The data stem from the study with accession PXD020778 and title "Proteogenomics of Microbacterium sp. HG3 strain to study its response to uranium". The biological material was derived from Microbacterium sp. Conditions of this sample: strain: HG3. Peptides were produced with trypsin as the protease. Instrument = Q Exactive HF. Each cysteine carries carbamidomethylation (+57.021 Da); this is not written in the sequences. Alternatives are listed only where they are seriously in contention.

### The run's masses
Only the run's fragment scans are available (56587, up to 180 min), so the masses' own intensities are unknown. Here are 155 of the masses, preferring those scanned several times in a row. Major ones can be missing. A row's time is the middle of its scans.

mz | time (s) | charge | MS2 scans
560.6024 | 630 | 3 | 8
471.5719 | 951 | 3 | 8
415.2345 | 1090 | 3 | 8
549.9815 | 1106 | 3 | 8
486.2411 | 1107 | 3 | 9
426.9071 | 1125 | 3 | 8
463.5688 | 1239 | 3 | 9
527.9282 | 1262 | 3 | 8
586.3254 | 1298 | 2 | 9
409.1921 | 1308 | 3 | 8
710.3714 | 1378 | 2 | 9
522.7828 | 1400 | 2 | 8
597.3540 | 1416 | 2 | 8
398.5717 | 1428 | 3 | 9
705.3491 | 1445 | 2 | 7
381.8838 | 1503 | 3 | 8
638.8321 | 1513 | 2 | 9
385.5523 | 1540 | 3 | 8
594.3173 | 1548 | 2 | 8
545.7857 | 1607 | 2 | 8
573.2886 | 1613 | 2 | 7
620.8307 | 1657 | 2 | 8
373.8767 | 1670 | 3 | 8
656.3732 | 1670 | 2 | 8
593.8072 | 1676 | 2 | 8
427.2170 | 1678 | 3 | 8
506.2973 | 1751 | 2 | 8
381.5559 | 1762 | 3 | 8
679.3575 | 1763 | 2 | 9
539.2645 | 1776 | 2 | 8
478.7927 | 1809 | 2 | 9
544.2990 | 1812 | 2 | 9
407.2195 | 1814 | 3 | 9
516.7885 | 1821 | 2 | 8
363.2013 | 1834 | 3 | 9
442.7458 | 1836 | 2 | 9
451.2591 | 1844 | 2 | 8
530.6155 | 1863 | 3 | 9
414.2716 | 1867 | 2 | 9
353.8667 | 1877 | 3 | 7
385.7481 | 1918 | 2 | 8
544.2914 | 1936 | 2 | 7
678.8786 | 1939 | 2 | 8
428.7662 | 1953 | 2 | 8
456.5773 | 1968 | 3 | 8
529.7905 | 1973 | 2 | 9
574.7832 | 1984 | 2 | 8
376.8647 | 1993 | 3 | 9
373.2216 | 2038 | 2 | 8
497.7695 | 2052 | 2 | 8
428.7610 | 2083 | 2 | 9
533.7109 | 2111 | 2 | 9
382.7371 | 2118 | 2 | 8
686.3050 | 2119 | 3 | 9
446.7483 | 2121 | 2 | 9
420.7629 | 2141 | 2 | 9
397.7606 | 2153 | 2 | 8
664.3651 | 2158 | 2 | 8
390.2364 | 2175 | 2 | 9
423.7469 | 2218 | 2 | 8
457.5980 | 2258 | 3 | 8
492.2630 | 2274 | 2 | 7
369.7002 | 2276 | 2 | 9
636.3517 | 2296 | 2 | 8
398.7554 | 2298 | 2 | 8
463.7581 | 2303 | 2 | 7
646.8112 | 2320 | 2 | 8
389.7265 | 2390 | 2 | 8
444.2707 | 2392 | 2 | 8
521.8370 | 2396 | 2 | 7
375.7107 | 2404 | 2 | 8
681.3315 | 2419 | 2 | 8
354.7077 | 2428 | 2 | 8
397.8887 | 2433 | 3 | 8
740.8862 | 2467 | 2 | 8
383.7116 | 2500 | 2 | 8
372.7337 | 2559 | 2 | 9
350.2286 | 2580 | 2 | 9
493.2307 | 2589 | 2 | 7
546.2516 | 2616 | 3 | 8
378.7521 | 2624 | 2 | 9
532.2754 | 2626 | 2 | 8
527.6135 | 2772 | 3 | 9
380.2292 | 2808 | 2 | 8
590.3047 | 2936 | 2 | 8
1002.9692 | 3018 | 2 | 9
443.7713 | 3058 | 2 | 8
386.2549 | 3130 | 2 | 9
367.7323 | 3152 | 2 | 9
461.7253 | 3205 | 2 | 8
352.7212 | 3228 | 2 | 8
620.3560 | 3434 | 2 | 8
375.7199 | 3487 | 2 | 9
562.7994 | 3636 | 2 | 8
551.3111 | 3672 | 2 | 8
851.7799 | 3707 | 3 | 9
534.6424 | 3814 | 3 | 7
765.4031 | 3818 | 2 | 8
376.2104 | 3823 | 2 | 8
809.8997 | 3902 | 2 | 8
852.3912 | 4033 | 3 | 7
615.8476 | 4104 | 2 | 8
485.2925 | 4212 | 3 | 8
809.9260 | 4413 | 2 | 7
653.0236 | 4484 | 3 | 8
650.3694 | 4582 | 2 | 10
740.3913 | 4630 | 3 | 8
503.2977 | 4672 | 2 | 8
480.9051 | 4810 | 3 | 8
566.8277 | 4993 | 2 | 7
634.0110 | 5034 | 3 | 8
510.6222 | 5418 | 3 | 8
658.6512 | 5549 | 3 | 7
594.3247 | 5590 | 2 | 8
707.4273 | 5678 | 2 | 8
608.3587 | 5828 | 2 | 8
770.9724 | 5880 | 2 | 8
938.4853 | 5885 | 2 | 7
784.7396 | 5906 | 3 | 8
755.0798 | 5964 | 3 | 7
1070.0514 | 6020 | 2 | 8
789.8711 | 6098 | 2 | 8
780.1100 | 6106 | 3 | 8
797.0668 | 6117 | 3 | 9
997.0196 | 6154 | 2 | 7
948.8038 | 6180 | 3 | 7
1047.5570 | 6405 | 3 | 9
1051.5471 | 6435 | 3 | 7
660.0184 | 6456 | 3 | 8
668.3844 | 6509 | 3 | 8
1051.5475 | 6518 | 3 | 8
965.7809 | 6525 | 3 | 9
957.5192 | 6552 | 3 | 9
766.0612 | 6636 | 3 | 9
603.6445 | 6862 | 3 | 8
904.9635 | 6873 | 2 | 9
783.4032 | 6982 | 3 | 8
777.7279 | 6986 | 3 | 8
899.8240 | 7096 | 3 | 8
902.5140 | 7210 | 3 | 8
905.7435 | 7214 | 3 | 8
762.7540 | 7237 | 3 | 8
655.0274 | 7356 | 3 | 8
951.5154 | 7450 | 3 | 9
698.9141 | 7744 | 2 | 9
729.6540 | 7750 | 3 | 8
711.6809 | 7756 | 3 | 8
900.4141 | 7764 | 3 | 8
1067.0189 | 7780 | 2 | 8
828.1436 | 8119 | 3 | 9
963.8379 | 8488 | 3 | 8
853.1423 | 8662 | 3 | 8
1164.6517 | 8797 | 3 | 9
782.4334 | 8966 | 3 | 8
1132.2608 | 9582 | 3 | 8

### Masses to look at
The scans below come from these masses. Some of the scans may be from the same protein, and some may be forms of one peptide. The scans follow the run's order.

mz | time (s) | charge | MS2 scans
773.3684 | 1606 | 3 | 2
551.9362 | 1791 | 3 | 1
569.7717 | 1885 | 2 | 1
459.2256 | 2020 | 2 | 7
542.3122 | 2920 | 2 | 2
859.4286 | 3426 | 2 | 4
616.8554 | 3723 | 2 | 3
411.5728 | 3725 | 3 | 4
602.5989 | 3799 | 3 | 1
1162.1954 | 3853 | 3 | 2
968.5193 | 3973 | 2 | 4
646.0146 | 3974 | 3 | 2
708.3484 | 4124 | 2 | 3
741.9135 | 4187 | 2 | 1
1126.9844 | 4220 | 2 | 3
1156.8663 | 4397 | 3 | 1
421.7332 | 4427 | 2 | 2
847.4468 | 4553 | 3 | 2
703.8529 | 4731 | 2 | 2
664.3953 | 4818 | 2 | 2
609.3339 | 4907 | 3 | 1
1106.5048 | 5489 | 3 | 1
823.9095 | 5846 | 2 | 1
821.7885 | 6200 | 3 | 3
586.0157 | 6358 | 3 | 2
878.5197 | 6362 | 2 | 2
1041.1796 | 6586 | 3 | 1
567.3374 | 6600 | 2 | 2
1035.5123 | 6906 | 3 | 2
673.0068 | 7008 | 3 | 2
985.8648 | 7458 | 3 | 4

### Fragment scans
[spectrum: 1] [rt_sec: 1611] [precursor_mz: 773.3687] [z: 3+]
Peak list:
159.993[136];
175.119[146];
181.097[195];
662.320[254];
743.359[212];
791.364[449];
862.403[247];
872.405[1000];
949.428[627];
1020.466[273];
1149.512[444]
What each peak is:
m/z 175.119: y1
m/z 662.320: y6
m/z 743.359: b7
m/z 791.364: y7
m/z 862.403: y8
m/z 872.405: b8
m/z 949.428: y9
m/z 1020.466: y10
m/z 1149.512: y11
Shortlist: {"GERDTIAEPTVEASAENGTTNR": "90%"}

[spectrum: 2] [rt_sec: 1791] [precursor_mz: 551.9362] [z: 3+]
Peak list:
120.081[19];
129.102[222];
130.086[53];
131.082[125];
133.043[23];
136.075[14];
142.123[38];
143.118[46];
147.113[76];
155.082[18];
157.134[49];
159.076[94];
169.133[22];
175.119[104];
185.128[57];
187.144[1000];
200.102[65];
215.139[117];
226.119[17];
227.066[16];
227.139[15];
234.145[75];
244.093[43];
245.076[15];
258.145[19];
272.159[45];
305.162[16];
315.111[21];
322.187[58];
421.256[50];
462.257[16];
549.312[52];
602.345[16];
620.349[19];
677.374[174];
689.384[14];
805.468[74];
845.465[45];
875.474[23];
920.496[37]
What each peak is:
m/z 120.081: imm F
m/z 175.119: y1
m/z 187.144: a2
m/z 200.102: AQ internal
m/z 215.139: b2
m/z 227.066: DE-18 internal
m/z 244.093: QD internal
m/z 245.076: DE internal
m/z 305.162: y2-17
m/z 322.187: y2
m/z 421.256: y3
m/z 549.312: y4
m/z 620.349: y5
m/z 677.374: y6
m/z 805.468: y7
m/z 920.496: y8
Shortlist: {"TLQDEM(+15.99)DKGAQVFR": "99%"}
From: Succinate dehydrogenase flavoprotein subunit (sdhA, A0A4Y4B7Z2, Microbacterium maritypicum)

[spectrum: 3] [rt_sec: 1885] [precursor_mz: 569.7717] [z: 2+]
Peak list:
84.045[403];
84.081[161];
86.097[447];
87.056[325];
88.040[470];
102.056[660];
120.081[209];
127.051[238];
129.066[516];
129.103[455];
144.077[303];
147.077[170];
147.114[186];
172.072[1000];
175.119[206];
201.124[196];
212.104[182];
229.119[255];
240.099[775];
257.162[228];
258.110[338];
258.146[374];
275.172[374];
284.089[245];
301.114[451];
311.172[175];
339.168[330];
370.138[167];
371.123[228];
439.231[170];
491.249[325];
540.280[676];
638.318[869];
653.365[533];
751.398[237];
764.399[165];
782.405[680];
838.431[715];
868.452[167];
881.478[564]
What each peak is:
m/z 84.045: imm E-18
m/z 84.081: imm K-17
m/z 86.097: imm L/I
m/z 87.056: a1
m/z 88.040: imm D
m/z 102.056: imm E
m/z 120.081: imm F
m/z 129.103: y1-18
m/z 144.077: a2
m/z 147.114: y1
m/z 172.072: b2
m/z 201.124: SI internal
m/z 257.162: y2-18
m/z 258.146: y2-17
m/z 275.172: y2
m/z 284.089: b3-17
m/z 301.114: b3
m/z 370.138: b4-18
m/z 371.123: b4-17
m/z 491.249: y4
m/z 638.318: y5
m/z 751.398: y6
m/z 838.431: y7
Shortlist: {"NGESIFTDQK": "99%"}
From: Iron-sulfur cluster-binding protein, RIESKE family (F6W70_08500, A0A4Y4B5T9, Microbacterium maritypicum)

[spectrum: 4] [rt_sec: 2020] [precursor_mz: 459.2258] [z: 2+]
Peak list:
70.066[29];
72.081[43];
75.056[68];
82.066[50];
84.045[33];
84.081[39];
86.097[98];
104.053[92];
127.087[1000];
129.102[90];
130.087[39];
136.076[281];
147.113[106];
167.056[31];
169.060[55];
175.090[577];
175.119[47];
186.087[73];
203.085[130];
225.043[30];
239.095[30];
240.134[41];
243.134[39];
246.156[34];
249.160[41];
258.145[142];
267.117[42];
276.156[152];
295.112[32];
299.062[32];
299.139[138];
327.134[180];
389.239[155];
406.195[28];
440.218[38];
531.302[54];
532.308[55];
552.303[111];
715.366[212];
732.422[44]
What each peak is:
m/z 84.045: imm E-18
m/z 84.081: imm K-17
m/z 86.097: imm L/I
m/z 104.053: imm M
m/z 129.102: y1-18
m/z 130.087: y1-17
m/z 136.076: imm Y
m/z 147.113: y1
m/z 175.090: a2
m/z 203.085: b2
m/z 243.134: IE internal
m/z 258.145: y2-18
m/z 267.117: MY-28 internal
m/z 276.156: y2
m/z 295.112: MY internal
m/z 299.139: YY-28 internal
m/z 327.134: YY internal
m/z 389.239: y3
m/z 406.195: YIE internal
m/z 440.218: YYI internal
m/z 552.303: y4
m/z 715.366: y5
Shortlist: {"AMYYIEK": "99%"}
From: Iron-sulfur cluster-binding protein, RIESKE family (F6W70_08500, A0A4Y4B5T9, Microbacterium maritypicum)

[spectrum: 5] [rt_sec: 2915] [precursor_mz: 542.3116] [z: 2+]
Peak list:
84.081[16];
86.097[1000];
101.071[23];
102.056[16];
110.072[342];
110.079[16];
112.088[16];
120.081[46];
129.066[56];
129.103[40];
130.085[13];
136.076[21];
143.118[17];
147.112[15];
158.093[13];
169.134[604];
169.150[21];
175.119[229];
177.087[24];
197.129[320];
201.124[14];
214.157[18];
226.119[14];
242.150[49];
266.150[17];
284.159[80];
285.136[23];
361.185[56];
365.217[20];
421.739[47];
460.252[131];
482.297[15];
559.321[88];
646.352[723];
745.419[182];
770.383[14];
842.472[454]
What each peak is:
m/z 86.097: imm L/I
m/z 101.071: a2
m/z 112.088: imm R-17
m/z 129.066: b2
m/z 158.093: y1-17
m/z 169.134: PV-28 internal
m/z 175.119: y1
m/z 197.129: PV internal
m/z 214.157: a3
m/z 242.150: b3
m/z 266.150: PVS-18 internal
m/z 284.159: PVS internal
m/z 361.185: y3
m/z 421.739: y8^2
m/z 460.252: y4
m/z 482.297: PVSVV internal
m/z 559.321: y5
m/z 646.352: y6
m/z 745.419: y7
m/z 842.472: y8
Shortlist: {"AGLPVSVVADR": "99%"}
From: Uroporphyrinogen-III synthase (NMQ05_16295, A0ACD4B4N8, Microbacterium maritypicum)

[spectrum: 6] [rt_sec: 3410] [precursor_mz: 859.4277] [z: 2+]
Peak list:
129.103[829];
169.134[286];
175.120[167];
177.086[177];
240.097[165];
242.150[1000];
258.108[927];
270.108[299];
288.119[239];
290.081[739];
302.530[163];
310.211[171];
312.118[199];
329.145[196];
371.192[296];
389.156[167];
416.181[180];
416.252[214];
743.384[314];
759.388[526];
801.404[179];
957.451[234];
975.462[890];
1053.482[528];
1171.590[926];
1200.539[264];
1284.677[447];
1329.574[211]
What each peak is:
m/z 177.086: y2
m/z 288.119: y3-18
m/z 310.211: PVL internal
m/z 329.145: QEA internal
m/z 371.192: LQE internal
m/z 416.181: y4-18
m/z 416.252: b4
m/z 743.384: y7
m/z 759.388: b7
m/z 957.451: b9-18
m/z 975.462: b9
m/z 1171.590: b11
m/z 1284.677: b12
Shortlist: {"SSKIDEVTDPVLQEAS": "90%"}
From: Iron-sulfur cluster-binding protein, RIESKE family (F6W70_08500, A0A4Y4B5T9, Microbacterium maritypicum)

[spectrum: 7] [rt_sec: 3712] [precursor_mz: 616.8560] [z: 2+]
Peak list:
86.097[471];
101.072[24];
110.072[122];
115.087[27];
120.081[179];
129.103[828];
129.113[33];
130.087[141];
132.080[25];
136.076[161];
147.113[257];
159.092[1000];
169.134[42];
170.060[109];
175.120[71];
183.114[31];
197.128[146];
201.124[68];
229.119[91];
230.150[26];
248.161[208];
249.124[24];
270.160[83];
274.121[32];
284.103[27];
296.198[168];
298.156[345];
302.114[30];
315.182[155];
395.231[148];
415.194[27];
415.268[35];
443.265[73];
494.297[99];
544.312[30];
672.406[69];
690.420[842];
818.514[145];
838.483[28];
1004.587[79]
What each peak is:
m/z 86.097: imm L/I
m/z 120.081: imm F
m/z 129.103: y1-18
m/z 130.087: y1-17
m/z 147.113: y1
m/z 159.092: imm W
m/z 169.134: PV-28 internal
m/z 197.128: PV internal
m/z 201.124: a2
m/z 229.119: b2
m/z 230.150: y2-18
m/z 248.161: y2
m/z 249.124: FT internal
m/z 274.121: DW-28 internal
m/z 296.198: PVV internal
m/z 302.114: DW internal
m/z 315.182: WK internal
m/z 395.231: y3
m/z 415.194: b3
m/z 443.265: PVVF internal
m/z 494.297: y4
m/z 544.312: PVVFT internal
m/z 672.406: y6-18
m/z 690.420: y6
m/z 818.514: y7
m/z 838.483: b7
m/z 1004.587: y8
Shortlist: {"LDWKPVVFTK": "99%"}
From: Succinate dehydrogenase flavoprotein subunit (sdhA, A0A4Y4B7Z2, Microbacterium maritypicum)

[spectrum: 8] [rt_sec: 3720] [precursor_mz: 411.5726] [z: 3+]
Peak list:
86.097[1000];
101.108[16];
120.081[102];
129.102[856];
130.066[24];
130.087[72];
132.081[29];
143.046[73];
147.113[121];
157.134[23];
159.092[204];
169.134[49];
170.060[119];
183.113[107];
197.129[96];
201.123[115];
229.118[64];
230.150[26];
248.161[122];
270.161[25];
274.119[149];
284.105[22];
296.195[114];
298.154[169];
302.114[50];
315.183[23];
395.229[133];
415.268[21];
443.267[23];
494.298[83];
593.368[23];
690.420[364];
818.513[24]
The same neutral mass as scan 7, in a different charge state and at about the same time. The peaks in common include that scan's b2, y1, y2, y3, y4, y6 and y7.
What each peak is:
m/z 86.097: imm L/I
m/z 101.108: imm K
m/z 120.081: imm F
m/z 129.102: y1-18
m/z 130.087: y1-17
m/z 147.113: y1
m/z 159.092: imm W
m/z 169.134: PV-28 internal
m/z 197.129: PV internal
m/z 201.123: a2
m/z 229.118: b2
m/z 230.150: y2-18
m/z 248.161: y2
m/z 274.119: DW-28 internal
m/z 296.195: PVV internal
m/z 302.114: DW internal
m/z 315.183: WK internal
m/z 395.229: y3
m/z 443.267: PVVF internal
m/z 494.298: y4
m/z 593.368: y5
m/z 690.420: y6
m/z 818.513: y7
Shortlist: {"LDWKPVVFTK": "99%"}
From: Succinate dehydrogenase flavoprotein subunit (sdhA, A0A4Y4B7Z2, Microbacterium maritypicum)

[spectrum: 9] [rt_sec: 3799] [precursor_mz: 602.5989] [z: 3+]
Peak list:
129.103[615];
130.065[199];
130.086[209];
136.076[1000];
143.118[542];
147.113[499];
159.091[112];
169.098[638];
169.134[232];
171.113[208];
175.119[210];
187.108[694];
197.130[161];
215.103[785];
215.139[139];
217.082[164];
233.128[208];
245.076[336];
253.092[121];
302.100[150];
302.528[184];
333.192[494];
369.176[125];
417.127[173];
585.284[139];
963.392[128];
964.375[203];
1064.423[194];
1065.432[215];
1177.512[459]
What each peak is:
m/z 129.103: y1-18
m/z 130.086: y1-17
m/z 147.113: y1
m/z 159.091: imm W
m/z 187.108: a2
m/z 215.103: b2
m/z 302.100: EDG internal
m/z 333.192: y2
m/z 417.127: DEDG internal
m/z 585.284: y4
m/z 963.392: y7
m/z 1064.423: y8
m/z 1065.432: y8 13C
m/z 1177.512: y9
Shortlist: {"VDEDGILTCSMHDWK": "99%"}
From: Iron-sulfur cluster-binding protein, RIESKE family (F6W70_08500, A0A4Y4B5T9, Microbacterium maritypicum)

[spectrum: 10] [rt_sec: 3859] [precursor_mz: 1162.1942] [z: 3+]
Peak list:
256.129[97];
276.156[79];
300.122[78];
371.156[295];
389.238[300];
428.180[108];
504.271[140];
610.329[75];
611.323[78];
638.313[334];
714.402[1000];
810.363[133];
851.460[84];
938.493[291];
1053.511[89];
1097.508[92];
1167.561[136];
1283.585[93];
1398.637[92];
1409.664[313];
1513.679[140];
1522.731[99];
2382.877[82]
What each peak is:
m/z 256.129: b3
m/z 276.156: y2
m/z 371.156: b4
m/z 389.238: y3
m/z 428.180: b5
m/z 504.271: y4
m/z 638.313: b7
m/z 714.402: y6
m/z 810.363: b9
m/z 851.460: y7
m/z 938.493: y8
m/z 1053.511: y9
m/z 1097.508: b12
m/z 1167.561: y10
m/z 1398.637: b15
m/z 1409.664: y12
m/z 1513.679: b16
Shortlist: {"APSDGPIGDSSLSVDDGTGSM(+15.99)LNQNDSHPLDLEK": "99%"}
From: Iron-sulfur cluster-binding protein, RIESKE family (F6W70_08500, A0A4Y4B5T9, Microbacterium maritypicum)

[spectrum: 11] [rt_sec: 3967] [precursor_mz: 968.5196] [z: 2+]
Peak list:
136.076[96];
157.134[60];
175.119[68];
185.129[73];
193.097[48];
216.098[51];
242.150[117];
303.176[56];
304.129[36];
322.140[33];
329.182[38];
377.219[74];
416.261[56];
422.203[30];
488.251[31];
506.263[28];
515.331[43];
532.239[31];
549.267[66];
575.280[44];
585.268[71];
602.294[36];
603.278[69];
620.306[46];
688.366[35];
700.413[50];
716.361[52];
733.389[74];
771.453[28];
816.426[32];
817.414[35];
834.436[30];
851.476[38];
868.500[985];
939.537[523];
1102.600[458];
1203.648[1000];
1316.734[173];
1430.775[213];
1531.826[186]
What each peak is:
m/z 136.076: imm Y
m/z 157.134: a2
m/z 175.119: y1
m/z 185.129: b2
m/z 216.098: TN internal
m/z 242.150: b3
m/z 303.176: y2
m/z 304.129: GYT-18 internal
m/z 322.140: GYT internal
m/z 329.182: TNI internal
m/z 416.261: y3
m/z 488.251: b5-18
m/z 506.263: b5
m/z 515.331: y4
m/z 602.294: b6-18
m/z 603.278: b6-17
m/z 620.306: b6
m/z 700.413: y6
m/z 716.361: b7-17
m/z 733.389: b7
m/z 771.453: y7
m/z 816.426: b8-18
m/z 817.414: b8-17
m/z 834.436: b8
m/z 851.476: y8-17
m/z 868.500: y8
m/z 939.537: y9
m/z 1102.600: y10
m/z 1203.648: y11
m/z 1316.734: y12
m/z 1430.775: y13
m/z 1531.826: y14
Shortlist: {"ALGYTNITYAPAGQVIQR": "99%"}
From: Iron-sulfur cluster-binding protein, RIESKE family (F6W70_08500, A0A4Y4B5T9, Microbacterium maritypicum)

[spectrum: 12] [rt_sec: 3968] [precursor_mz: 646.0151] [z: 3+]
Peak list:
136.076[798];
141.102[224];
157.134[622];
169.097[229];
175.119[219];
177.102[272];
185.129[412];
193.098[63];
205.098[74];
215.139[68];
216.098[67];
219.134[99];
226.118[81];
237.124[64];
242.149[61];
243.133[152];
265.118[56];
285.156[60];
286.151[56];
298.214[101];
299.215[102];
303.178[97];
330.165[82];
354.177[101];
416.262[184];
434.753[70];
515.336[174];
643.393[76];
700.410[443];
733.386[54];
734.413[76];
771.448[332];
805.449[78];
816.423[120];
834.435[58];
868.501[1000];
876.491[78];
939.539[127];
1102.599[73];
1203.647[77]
The same neutral mass as scan 11, in a different charge state and at about the same time. Shared peaks include scan 11's y3, y4, y6, y7, y8, y9, y10 and y11.
What each peak is:
m/z 136.076: imm Y
m/z 141.102: AP-28 internal
m/z 157.134: a2
m/z 169.097: AP internal
m/z 175.119: y1
m/z 185.129: b2
m/z 215.139: IT internal
m/z 216.098: TN internal
m/z 226.118: PAG internal
m/z 237.124: YT-28 internal
m/z 242.149: b3
m/z 265.118: YT internal
m/z 285.156: GQV internal
m/z 286.151: y2-17
m/z 303.178: y2
m/z 354.177: PAGQ internal
m/z 416.262: y3
m/z 434.753: y8^2
m/z 515.336: y4
m/z 643.393: y5
m/z 700.410: y6
m/z 733.386: b7
m/z 771.448: y7
m/z 816.423: b8-18
m/z 834.435: b8
m/z 868.501: y8
m/z 939.539: y9
m/z 1102.599: y10
m/z 1203.647: y11
Shortlist: {"ALGYTNITYAPAGQVIQR": "99%"}
From: Iron-sulfur cluster-binding protein, RIESKE family (F6W70_08500, A0A4Y4B5T9, Microbacterium maritypicum)

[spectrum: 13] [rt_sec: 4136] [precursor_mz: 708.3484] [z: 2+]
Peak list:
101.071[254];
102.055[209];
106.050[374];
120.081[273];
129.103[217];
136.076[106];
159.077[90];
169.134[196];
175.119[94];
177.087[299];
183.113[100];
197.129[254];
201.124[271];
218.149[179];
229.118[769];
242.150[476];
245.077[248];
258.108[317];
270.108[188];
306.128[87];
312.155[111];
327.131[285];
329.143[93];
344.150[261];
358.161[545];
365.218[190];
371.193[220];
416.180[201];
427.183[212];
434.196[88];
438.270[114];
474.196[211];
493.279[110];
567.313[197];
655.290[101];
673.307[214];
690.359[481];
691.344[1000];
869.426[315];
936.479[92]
Compared with scan 6, this peptide measures about 302.16 Da lighter. Recurring here: that scan's y2. Shifted by that mass: that scan's b9 to 673.307 (b6 here), b11 to 869.426 (b8 here).
What each peak is:
m/z 101.071: imm Q
m/z 102.055: imm E
m/z 106.050: y1
m/z 159.077: y2-18
m/z 177.087: y2
m/z 201.124: a2
m/z 229.118: b2
m/z 306.128: y3
m/z 312.155: DPV internal
m/z 329.143: QEA internal
m/z 358.161: b3
m/z 371.193: LQE internal
m/z 416.180: y4-18
m/z 438.270: PVLQ internal
m/z 567.313: PVLQE internal
m/z 655.290: b6-18
m/z 673.307: b6
m/z 869.426: b8
Shortlist: {"IDEVTDPVLQEAS": "99%"}
From: Iron-sulfur cluster-binding protein, RIESKE family (F6W70_08500, A0A4Y4B5T9, Microbacterium maritypicum)

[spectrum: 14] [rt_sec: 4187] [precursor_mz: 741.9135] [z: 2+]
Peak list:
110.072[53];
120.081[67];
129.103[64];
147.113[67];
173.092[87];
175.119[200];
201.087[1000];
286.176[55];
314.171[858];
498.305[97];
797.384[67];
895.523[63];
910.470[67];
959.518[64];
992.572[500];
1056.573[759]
What each peak is:
m/z 129.103: y1-18
m/z 147.113: y1
m/z 173.092: a2
m/z 201.087: b2
m/z 286.176: a3
m/z 314.171: b3
m/z 895.523: y9-64
m/z 959.518: y9
m/z 992.572: y10-64
m/z 1056.573: y10
Shortlist: {"AEIIPPAEM(+15.99)LAAIK": "65%", "AEIIPPAEM(+15.99)LAALK": "20%"}
Leucine and isoleucine cannot be told apart here.
From: a variant or close relative of Iron-sulfur cluster-binding protein, RIESKE family (F6W70_08500, A0A4Y4B5T9, Microbacterium maritypicum)

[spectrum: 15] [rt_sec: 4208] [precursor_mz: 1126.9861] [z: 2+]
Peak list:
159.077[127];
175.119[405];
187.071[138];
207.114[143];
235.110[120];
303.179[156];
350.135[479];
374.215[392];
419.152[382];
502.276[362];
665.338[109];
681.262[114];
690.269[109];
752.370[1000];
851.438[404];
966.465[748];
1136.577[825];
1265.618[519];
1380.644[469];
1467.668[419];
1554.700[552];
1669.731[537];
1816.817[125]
What each peak is:
m/z 159.077: a2
m/z 175.119: y1
m/z 187.071: b2
m/z 207.114: AY-28 internal
m/z 235.110: AY internal
m/z 303.179: y2
m/z 350.135: b3
m/z 374.215: y3
m/z 502.276: y4
m/z 665.338: y5
m/z 752.370: y6
m/z 851.438: y7
m/z 966.465: y8
m/z 1136.577: y10
m/z 1265.618: y11
m/z 1380.644: y12
m/z 1467.668: y13
m/z 1554.700: y14
m/z 1669.731: y15
m/z 1816.817: y16
Shortlist: {"DAYSFDSSDEGLDVSYQAQR": "99%"}

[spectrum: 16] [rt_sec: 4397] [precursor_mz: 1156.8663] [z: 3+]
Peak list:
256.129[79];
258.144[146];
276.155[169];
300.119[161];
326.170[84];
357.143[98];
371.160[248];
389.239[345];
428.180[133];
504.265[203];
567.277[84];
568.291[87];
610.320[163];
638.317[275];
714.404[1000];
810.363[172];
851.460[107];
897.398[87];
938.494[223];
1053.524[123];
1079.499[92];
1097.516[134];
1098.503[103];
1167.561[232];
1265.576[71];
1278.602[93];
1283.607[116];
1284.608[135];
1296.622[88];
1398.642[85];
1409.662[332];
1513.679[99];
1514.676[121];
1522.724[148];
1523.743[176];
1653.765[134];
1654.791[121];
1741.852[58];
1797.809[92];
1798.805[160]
Relative to scan 10, the neutral mass is about 15.98 Da lighter. The peaks in common include that scan's y3, y4, y6, y7, y8, y9, y10 and y12.
What each peak is:
m/z 256.129: b3
m/z 258.144: y2-18
m/z 276.155: y2
m/z 300.119: PSD internal
m/z 326.170: PLD internal
m/z 357.143: PSDG internal
m/z 371.160: b4
m/z 389.239: y3
m/z 428.180: b5
m/z 504.265: y4
m/z 567.277: PSDGPI internal
m/z 610.320: a7
m/z 638.317: b7
m/z 714.404: y6
m/z 810.363: b9
m/z 851.460: y7
m/z 897.398: b10
m/z 938.494: y8
m/z 1053.524: y9
m/z 1079.499: b12-18
m/z 1097.516: b12
m/z 1167.561: y10
m/z 1278.602: y11-17
m/z 1283.607: b14
m/z 1284.608: b14 13C
m/z 1398.642: b15
m/z 1409.662: y12
m/z 1513.679: b16
m/z 1514.676: b16 13C
m/z 1522.724: y13
m/z 1653.765: y14
Shortlist: {"APSDGPIGDSSLSVDDGTGSMLNQNDSHPLDLEK": "98%"}
From: Iron-sulfur cluster-binding protein, RIESKE family (F6W70_08500, A0A4Y4B5T9, Microbacterium maritypicum)

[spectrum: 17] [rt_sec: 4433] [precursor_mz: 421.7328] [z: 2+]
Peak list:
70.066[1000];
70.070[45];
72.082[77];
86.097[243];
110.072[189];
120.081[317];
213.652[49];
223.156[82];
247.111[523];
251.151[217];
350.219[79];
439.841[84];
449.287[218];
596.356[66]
What each peak is:
m/z 70.066: imm P
m/z 72.082: imm V
m/z 247.111: b2
m/z 596.356: y5
Shortlist: {"M(+15.99)VVPPQR": "60%", "another sequence or form": "40%"}
From: Putative transcription regulator, AraC family protein (MLI01_22430, A0A4Y4B6F3, Microbacterium maritypicum), if the peptide is right

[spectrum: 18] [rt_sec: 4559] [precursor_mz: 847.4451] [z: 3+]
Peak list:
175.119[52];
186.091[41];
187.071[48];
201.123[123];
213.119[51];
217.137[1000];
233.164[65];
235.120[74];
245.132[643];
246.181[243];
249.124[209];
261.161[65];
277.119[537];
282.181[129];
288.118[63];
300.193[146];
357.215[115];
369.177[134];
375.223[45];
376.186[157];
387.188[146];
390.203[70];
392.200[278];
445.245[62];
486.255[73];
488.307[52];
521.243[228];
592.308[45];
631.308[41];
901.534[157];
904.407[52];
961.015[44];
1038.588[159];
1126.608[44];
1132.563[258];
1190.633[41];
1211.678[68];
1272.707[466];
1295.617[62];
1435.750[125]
What each peak is:
m/z 187.071: GE internal
m/z 201.123: TV internal
m/z 217.137: a2
m/z 233.164: LF-28 internal
m/z 235.120: PH internal
m/z 245.132: b2
m/z 246.181: y2
m/z 249.124: FE-28 internal
m/z 261.161: LF internal
m/z 277.119: FE internal
m/z 282.181: TVV-18 internal
m/z 288.118: GET internal
m/z 300.193: TVV internal
m/z 357.215: y3-18
m/z 375.223: y3
m/z 376.186: FEV internal
m/z 387.188: VGET internal
m/z 390.203: LFE internal
m/z 392.200: b3
m/z 488.307: y4
m/z 521.243: b4
m/z 901.534: y9
m/z 961.015: y18^2
m/z 1038.588: y10
m/z 1272.707: y12
Shortlist: {"MLFEVGETVVYPHHGAATIIEVK": "99%"}
From: CarD family transcriptional regulator (NMQ05_13695, A0ACD4B3E5, Microbacterium maritypicum)

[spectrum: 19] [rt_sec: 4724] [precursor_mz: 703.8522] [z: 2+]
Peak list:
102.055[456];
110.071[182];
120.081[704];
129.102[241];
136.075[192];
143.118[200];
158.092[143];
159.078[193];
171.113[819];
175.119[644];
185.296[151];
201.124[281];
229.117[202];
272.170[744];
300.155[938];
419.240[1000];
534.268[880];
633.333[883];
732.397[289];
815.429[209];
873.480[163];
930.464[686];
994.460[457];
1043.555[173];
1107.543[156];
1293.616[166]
What each peak is:
m/z 102.055: imm E
m/z 120.081: imm F
m/z 143.118: a2
m/z 158.092: y1-17
m/z 171.113: b2
m/z 175.119: y1
m/z 201.124: LD-28 internal
m/z 229.117: LD internal
m/z 272.170: y2
m/z 300.155: b3
m/z 419.240: y3
m/z 534.268: y4
m/z 633.333: y5
m/z 732.397: y6
m/z 930.464: y8-64
m/z 994.460: y8
m/z 1043.555: y9-64
m/z 1107.543: y9
m/z 1293.616: y11
Shortlist: {"IGELDM(+15.99)VVDFPR": "99%"}
From: Iron-sulfur cluster-binding protein, RIESKE family (F6W70_08500, A0A4Y4B5T9, Microbacterium maritypicum)

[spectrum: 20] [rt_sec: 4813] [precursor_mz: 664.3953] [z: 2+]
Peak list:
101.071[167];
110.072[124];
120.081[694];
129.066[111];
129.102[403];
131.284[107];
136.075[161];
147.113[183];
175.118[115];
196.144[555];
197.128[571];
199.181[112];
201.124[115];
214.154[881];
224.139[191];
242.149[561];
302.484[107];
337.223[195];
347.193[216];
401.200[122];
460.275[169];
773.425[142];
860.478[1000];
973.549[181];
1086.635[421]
What each peak is:
m/z 101.071: a1
m/z 129.102: y1-18
m/z 147.113: y1
m/z 201.124: IS internal
m/z 214.154: a2
m/z 224.139: b2-18
m/z 242.149: b2
m/z 337.223: b3-18
m/z 347.193: y3
m/z 401.200: SELA internal
m/z 460.275: y4
m/z 773.425: y7
m/z 860.478: y8
m/z 973.549: y9
m/z 1086.635: y10
Shortlist: {"QILISELALAEK": "99%"}
From: CarD family transcriptional regulator (NMQ05_13695, A0ACD4B3E5, Microbacterium maritypicum)

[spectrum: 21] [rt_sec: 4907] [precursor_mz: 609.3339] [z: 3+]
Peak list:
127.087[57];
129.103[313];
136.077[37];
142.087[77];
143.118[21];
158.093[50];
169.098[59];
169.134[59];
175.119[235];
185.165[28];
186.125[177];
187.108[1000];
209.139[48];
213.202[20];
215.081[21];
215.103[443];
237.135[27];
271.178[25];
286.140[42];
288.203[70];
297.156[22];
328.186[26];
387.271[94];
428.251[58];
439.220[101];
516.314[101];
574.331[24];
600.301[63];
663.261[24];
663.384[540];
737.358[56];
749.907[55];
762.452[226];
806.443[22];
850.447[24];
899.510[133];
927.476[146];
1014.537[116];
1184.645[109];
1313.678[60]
What each peak is:
m/z 158.093: y1-17
m/z 175.119: y1
m/z 186.125: GK internal
m/z 187.108: a2
m/z 209.139: HV-28 internal
m/z 215.103: b2
m/z 237.135: HV internal
m/z 271.178: y2-17
m/z 286.140: GLD internal
m/z 288.203: y2
m/z 328.186: b3
m/z 387.271: y3
m/z 428.251: IGKE internal
m/z 516.314: y4
m/z 663.384: y5
m/z 749.907: y13^2
m/z 762.452: y6
m/z 806.443: y14^2
m/z 899.510: y7
m/z 927.476: b9
m/z 1014.537: y8
m/z 1184.645: y10
m/z 1313.678: y11
Shortlist: {"DVIGKEGLDHVFEVLR": "99%"}
From: CarD family transcriptional regulator (NMQ05_13695, A0ACD4B3E5, Microbacterium maritypicum)

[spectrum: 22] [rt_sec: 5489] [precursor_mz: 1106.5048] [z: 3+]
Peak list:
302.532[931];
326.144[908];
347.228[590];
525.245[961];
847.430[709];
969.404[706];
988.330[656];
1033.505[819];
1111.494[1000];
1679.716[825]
What each peak is:
m/z 326.144: b3
m/z 347.228: y3
m/z 525.245: b6
m/z 847.430: y7
m/z 969.404: b11
m/z 1033.505: y8
m/z 1111.494: b13
m/z 1679.716: y13
Shortlist: {"SHTGAAQGGMAAALANVEEDSWEWHTFDTVK with an M+1 precursor": "85%", "SHTGAAQGGMAAALAN(+0.98)VEEDSWEWHTFDTVK": "5%"}
A deamidated peptide is hard to tell from a heavier isotope of the unmodified one.
From: Succinate dehydrogenase flavoprotein subunit (sdhA, A0A4Y4B7Z2, Microbacterium maritypicum)

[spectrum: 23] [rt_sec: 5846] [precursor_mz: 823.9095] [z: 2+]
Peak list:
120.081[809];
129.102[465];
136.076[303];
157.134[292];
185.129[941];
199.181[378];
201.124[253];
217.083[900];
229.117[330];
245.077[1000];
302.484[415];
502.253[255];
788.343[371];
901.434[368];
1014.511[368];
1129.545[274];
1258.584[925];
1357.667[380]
What each peak is:
m/z 217.083: b2
m/z 788.343: b8
m/z 901.434: b9
m/z 1014.511: b10
m/z 1129.545: b11
m/z 1258.584: b12
m/z 1357.667: b13
Shortlist: {"TDEDKAGALLDEVLAS": "90%"}
From: CarD family transcriptional regulator (NMQ05_13695, A0ACD4B3E5, Microbacterium maritypicum)

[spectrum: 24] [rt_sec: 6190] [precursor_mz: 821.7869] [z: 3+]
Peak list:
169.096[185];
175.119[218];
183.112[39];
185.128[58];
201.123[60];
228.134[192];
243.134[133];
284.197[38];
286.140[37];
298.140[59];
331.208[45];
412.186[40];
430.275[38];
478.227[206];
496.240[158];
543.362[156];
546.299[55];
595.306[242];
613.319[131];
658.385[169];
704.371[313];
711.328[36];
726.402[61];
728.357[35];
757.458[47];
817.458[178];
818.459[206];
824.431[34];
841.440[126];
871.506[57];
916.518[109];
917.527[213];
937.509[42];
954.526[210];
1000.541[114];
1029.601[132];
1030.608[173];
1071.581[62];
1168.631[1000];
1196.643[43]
What each peak is:
m/z 169.096: PA internal
m/z 175.119: y1
m/z 183.112: VT-18 internal
m/z 201.123: VT internal
m/z 228.134: b2
m/z 243.134: IE internal
m/z 286.140: GDL internal
m/z 298.140: PAE internal
m/z 331.208: y3
m/z 430.275: y4
m/z 543.362: y5
m/z 658.385: y6
m/z 711.328: b7-17
m/z 728.357: b7
m/z 757.458: y7
m/z 841.440: b8
m/z 871.506: y8
m/z 937.509: b9-17
m/z 954.526: b9
m/z 1000.541: y9
m/z 1071.581: y10
m/z 1168.631: y11
m/z 1196.643: b11
Shortlist: {"LNVTQGDLIIEVPAENVDLVGVR": "99%"}
From: CarD family transcriptional regulator (NMQ05_13695, A0ACD4B3E5, Microbacterium maritypicum)

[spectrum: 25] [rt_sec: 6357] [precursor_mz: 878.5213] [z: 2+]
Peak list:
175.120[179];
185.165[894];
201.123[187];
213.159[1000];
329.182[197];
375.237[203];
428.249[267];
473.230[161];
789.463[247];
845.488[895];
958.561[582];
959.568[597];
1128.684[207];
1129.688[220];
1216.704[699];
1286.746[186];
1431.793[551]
What each peak is:
m/z 175.120: y1
m/z 185.165: a2
m/z 201.123: IS internal
m/z 213.159: b2
m/z 329.182: ISGA internal
m/z 375.237: y3
m/z 845.488: y9
m/z 1128.684: y12
m/z 1129.688: y12 13C
m/z 1286.746: y14
Shortlist: {"IVISGASGLIGSALAASLR": "90%"}

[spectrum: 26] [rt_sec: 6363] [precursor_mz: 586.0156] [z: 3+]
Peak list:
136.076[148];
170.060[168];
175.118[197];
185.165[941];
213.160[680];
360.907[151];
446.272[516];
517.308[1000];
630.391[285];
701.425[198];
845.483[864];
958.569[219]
The same neutral mass as scan 25, in a different charge state and at about the same time. Recurring here: that scan's b2, y1 and y9.
What each peak is:
m/z 175.118: y1
m/z 185.165: a2
m/z 213.160: b2
m/z 446.272: y4
m/z 517.308: y5
m/z 630.391: y6
m/z 701.425: y7
m/z 845.483: y9
m/z 958.569: y10
Shortlist: {"IVISGASGLIGSALAASLR": "70%", "IVISGASGLIGSALASALR": "20%"}
Different peptides fit this precursor.

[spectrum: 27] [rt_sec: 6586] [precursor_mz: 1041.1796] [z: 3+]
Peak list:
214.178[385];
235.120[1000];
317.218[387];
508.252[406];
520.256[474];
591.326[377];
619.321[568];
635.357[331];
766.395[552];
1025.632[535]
What each peak is:
m/z 235.120: PH internal
m/z 317.218: y3
m/z 520.256: b5
m/z 591.326: a6
m/z 619.321: b6
m/z 635.357: y6
m/z 766.395: b7
Shortlist: {"VDAPHVFPM(+15.99)AGPPMFLRDDLFDFNGLGK with an M+2 precursor": "30%", "VDAPHVFPMAGPPM(+15.99)FLRDDLFDFNGLGK with an M+2 precursor": "30%", "another sequence or form": "40%"}
Too few site-determining ions to place the modification firmly.
From: Iron-sulfur cluster-binding protein, RIESKE family (F6W70_08500, A0A4Y4B5T9, Microbacterium maritypicum), if the peptide is right

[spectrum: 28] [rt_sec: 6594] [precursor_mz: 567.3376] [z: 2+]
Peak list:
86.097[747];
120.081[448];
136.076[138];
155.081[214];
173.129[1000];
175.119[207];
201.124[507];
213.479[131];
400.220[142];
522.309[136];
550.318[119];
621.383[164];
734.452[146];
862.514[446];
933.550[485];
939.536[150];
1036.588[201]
What each peak is:
m/z 86.097: imm L/I
m/z 120.081: imm F
m/z 173.129: a2
m/z 175.119: y1
m/z 201.124: b2
m/z 400.220: b5
m/z 522.309: y4
m/z 734.452: y6
m/z 862.514: y8
m/z 933.550: y9
Shortlist: {"SLAGALVSLFR": "99%"}

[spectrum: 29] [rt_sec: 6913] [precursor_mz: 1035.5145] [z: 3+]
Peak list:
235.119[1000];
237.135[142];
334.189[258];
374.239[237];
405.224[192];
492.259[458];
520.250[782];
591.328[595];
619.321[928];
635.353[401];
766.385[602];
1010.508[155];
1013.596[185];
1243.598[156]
What each peak is:
m/z 235.119: PH internal
m/z 237.135: HV internal
m/z 334.189: PHV internal
m/z 374.239: y4
m/z 405.224: APHV internal
m/z 492.259: a5
m/z 520.250: b5
m/z 591.328: a6
m/z 619.321: b6
m/z 635.353: y6
m/z 766.385: b7
Shortlist: {"VDAPHVFPMAGPPMFLRDDLFDFNGLGK with an M+1 precursor": "45%", "VDAPHVFPMAGPPMFLRDDLFDFN(+0.98)GLGK": "10%", "another sequence or form": "45%"}
A deamidated peptide is hard to tell from a heavier isotope of the unmodified one.
From: Iron-sulfur cluster-binding protein, RIESKE family (F6W70_08500, A0A4Y4B5T9, Microbacterium maritypicum), if the peptide is right

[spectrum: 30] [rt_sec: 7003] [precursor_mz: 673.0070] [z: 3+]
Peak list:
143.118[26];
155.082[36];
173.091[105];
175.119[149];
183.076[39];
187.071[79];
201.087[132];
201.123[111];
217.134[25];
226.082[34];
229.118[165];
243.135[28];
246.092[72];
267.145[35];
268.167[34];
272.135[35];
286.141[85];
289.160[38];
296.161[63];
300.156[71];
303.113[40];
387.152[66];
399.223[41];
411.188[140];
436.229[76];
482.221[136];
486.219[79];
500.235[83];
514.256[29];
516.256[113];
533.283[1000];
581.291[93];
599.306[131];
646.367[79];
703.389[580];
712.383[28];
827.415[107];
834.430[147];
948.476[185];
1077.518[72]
What each peak is:
m/z 173.091: a2
m/z 175.119: y1
m/z 183.076: b2-18
m/z 187.071: DA internal
m/z 201.087: b2
m/z 201.123: ID-28 internal
m/z 229.118: ID internal
m/z 243.135: LE internal
m/z 246.092: NM internal
m/z 267.145: y4^2
m/z 268.167: GLP internal
m/z 272.135: y2-17
m/z 286.141: DAV internal
m/z 289.160: y2
m/z 296.161: b3-18
m/z 300.156: AID internal
m/z 303.113: NMG internal
m/z 399.223: IDAV internal
m/z 411.188: b4-18
m/z 436.229: y3
m/z 482.221: b5-18
m/z 500.235: b5
m/z 516.256: y4-17
m/z 533.283: y4
m/z 581.291: b6-18
m/z 599.306: b6
m/z 646.367: y5
m/z 703.389: y6
m/z 712.383: b7
m/z 827.415: b8
m/z 834.430: y7
m/z 948.476: y8
m/z 1077.518: y9
Shortlist: {"EAIDAVIDLENMGLPFNR": "99%"}
From: Succinate dehydrogenase flavoprotein subunit (sdhA, A0A4Y4B7Z2, Microbacterium maritypicum)

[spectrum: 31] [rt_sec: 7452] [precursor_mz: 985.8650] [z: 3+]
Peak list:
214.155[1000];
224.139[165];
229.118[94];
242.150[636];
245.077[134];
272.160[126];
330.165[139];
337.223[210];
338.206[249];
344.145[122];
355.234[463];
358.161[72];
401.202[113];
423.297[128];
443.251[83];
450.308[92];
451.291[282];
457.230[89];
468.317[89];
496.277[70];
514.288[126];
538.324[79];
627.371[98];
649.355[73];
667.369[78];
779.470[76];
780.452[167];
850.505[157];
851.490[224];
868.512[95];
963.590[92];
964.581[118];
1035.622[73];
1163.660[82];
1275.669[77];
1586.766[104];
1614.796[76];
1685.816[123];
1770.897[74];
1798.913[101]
What each peak is:
m/z 214.155: a2
m/z 224.139: b2-18
m/z 229.118: LD internal
m/z 242.150: b2
m/z 245.077: DE internal
m/z 272.160: y3-18
m/z 330.165: ISE internal
m/z 337.223: b3-18
m/z 338.206: b3-17
m/z 344.145: DEV internal
m/z 355.234: b3
m/z 358.161: LDE internal
m/z 401.202: SELA internal
m/z 443.251: LISE internal
m/z 450.308: b4-18
m/z 451.291: b4-17
m/z 457.230: LDEV internal
m/z 468.317: b4
m/z 538.324: b5-17
m/z 667.369: b6-17
m/z 779.470: b7-18
m/z 780.452: b7-17
m/z 850.505: b8-18
m/z 851.490: b8-17
m/z 868.512: b8
m/z 963.590: b9-18
m/z 964.581: b9-17
m/z 1035.622: b10-17
m/z 1163.660: b11-18
m/z 1275.669: b24-17^2
Shortlist: {"QILISELALAEKTDEDKAGALLDEVLAS": "60%", "another sequence or form": "40%"}
From: CarD family transcriptional regulator (NMQ05_13695, A0ACD4B3E5, Microbacterium maritypicum), if the peptide is right

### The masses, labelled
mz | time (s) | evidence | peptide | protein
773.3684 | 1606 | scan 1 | GERDTIAEPTVEASAENGTTNR | -
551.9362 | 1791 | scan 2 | TLQDEM(+15.99)DKGAQVFR | sdhA
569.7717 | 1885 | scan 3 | NGESIFTDQK | Iron-sulfur cluster-binding protein, RIESKE family (A0A4Y4B5T9)
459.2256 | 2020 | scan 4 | AMYYIEK | Iron-sulfur cluster-binding protein, RIESKE family (A0A4Y4B5T9)
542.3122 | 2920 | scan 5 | AGLPVSVVADR | Uroporphyrinogen-III synthase (A0ACD4B4N8)
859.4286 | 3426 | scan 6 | SSKIDEVTDPVLQEAS | Iron-sulfur cluster-binding protein, RIESKE family (A0A4Y4B5T9)
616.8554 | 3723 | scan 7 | LDWKPVVFTK | sdhA
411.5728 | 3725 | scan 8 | LDWKPVVFTK | sdhA
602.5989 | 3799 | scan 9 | VDEDGILTCSMHDWK | Iron-sulfur cluster-binding protein, RIESKE family (A0A4Y4B5T9)
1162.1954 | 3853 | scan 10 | APSDGPIGDSSLSVDDGTGSM(+15.99)LNQNDSHPLDLEK | Iron-sulfur cluster-binding protein, RIESKE family (A0A4Y4B5T9)
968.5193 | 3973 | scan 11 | ALGYTNITYAPAGQVIQR | Iron-sulfur cluster-binding protein, RIESKE family (A0A4Y4B5T9)
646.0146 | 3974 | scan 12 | ALGYTNITYAPAGQVIQR | Iron-sulfur cluster-binding protein, RIESKE family (A0A4Y4B5T9)
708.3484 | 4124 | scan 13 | IDEVTDPVLQEAS | Iron-sulfur cluster-binding protein, RIESKE family (A0A4Y4B5T9)
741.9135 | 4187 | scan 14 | AEIIPPAEM(+15.99)LAAIK (I or L uncertain) | a variant or close relative of Iron-sulfur cluster-binding protein, RIESKE family (A0A4Y4B5T9)
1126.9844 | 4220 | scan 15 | DAYSFDSSDEGLDVSYQAQR | -
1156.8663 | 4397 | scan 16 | APSDGPIGDSSLSVDDGTGSMLNQNDSHPLDLEK | Iron-sulfur cluster-binding protein, RIESKE family (A0A4Y4B5T9)
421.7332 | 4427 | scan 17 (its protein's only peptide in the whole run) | M(+15.99)VVPPQR (uncertain) | Putative transcription regulator, AraC family protein (A0A4Y4B6F3), if the peptide is right (rests on one peptide)
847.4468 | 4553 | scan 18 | MLFEVGETVVYPHHGAATIIEVK | CarD family transcriptional regulator (A0ACD4B3E5)
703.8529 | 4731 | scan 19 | IGELDM(+15.99)VVDFPR | Iron-sulfur cluster-binding protein, RIESKE family (A0A4Y4B5T9)
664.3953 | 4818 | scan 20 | QILISELALAEK | CarD family transcriptional regulator (A0ACD4B3E5)
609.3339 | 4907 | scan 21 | DVIGKEGLDHVFEVLR | CarD family transcriptional regulator (A0ACD4B3E5)
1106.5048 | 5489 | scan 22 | SHTGAAQGGMAAALANVEEDSWEWHTFDTVK with an M+1 precursor | sdhA
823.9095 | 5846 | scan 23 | TDEDKAGALLDEVLAS | CarD family transcriptional regulator (A0ACD4B3E5)
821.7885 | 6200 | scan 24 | LNVTQGDLIIEVPAENVDLVGVR | CarD family transcriptional regulator (A0ACD4B3E5)
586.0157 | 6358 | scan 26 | IVISGASGLIGSALAASLR (uncertain) | -
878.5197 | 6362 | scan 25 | IVISGASGLIGSALAASLR | -
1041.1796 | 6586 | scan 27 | VDAPHVFPM(+15.99)AGPPMFLRDDLFDFNGLGK with an M+2 precursor (only a guess) | Iron-sulfur cluster-binding protein, RIESKE family (A0A4Y4B5T9), if the peptide is right
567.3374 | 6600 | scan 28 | SLAGALVSLFR | -
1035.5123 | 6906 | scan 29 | VDAPHVFPMAGPPMFLRDDLFDFNGLGK with an M+1 precursor (only a guess) | Iron-sulfur cluster-binding protein, RIESKE family (A0A4Y4B5T9), if the peptide is right
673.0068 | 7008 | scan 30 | EAIDAVIDLENMGLPFNR | sdhA
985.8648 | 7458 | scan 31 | QILISELALAEKTDEDKAGALLDEVLAS (uncertain) | CarD family transcriptional regulator (A0ACD4B3E5), if the peptide is right

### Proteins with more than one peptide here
- Scans 2, 7, 8, 22 and 30: 4 peptides of Succinate dehydrogenase flavoprotein subunit (sdhA, A0A4Y4B7Z2, Microbacterium maritypicum). These scans cover residues 54-84, 101-118, 470-483 and 584-593 of its 608 residues.
- Scans 3, 4, 6, 9, 10, 11, 12, 13, 14, 16 and 19: 9 peptides of Iron-sulfur cluster-binding protein, RIESKE family (F6W70_08500, A0A4Y4B5T9, Microbacterium maritypicum) or of its close relatives. Scans 27 and 29 may belong here too.
- Scans 18, 20, 21, 23 and 24: 5 peptides of CarD family transcriptional regulator (NMQ05_13695, A0ACD4B3E5, Microbacterium maritypicum). These scans cover residues 1-23, 37-75 and 133-160 of its 160 residues. Scan 31 may belong here too.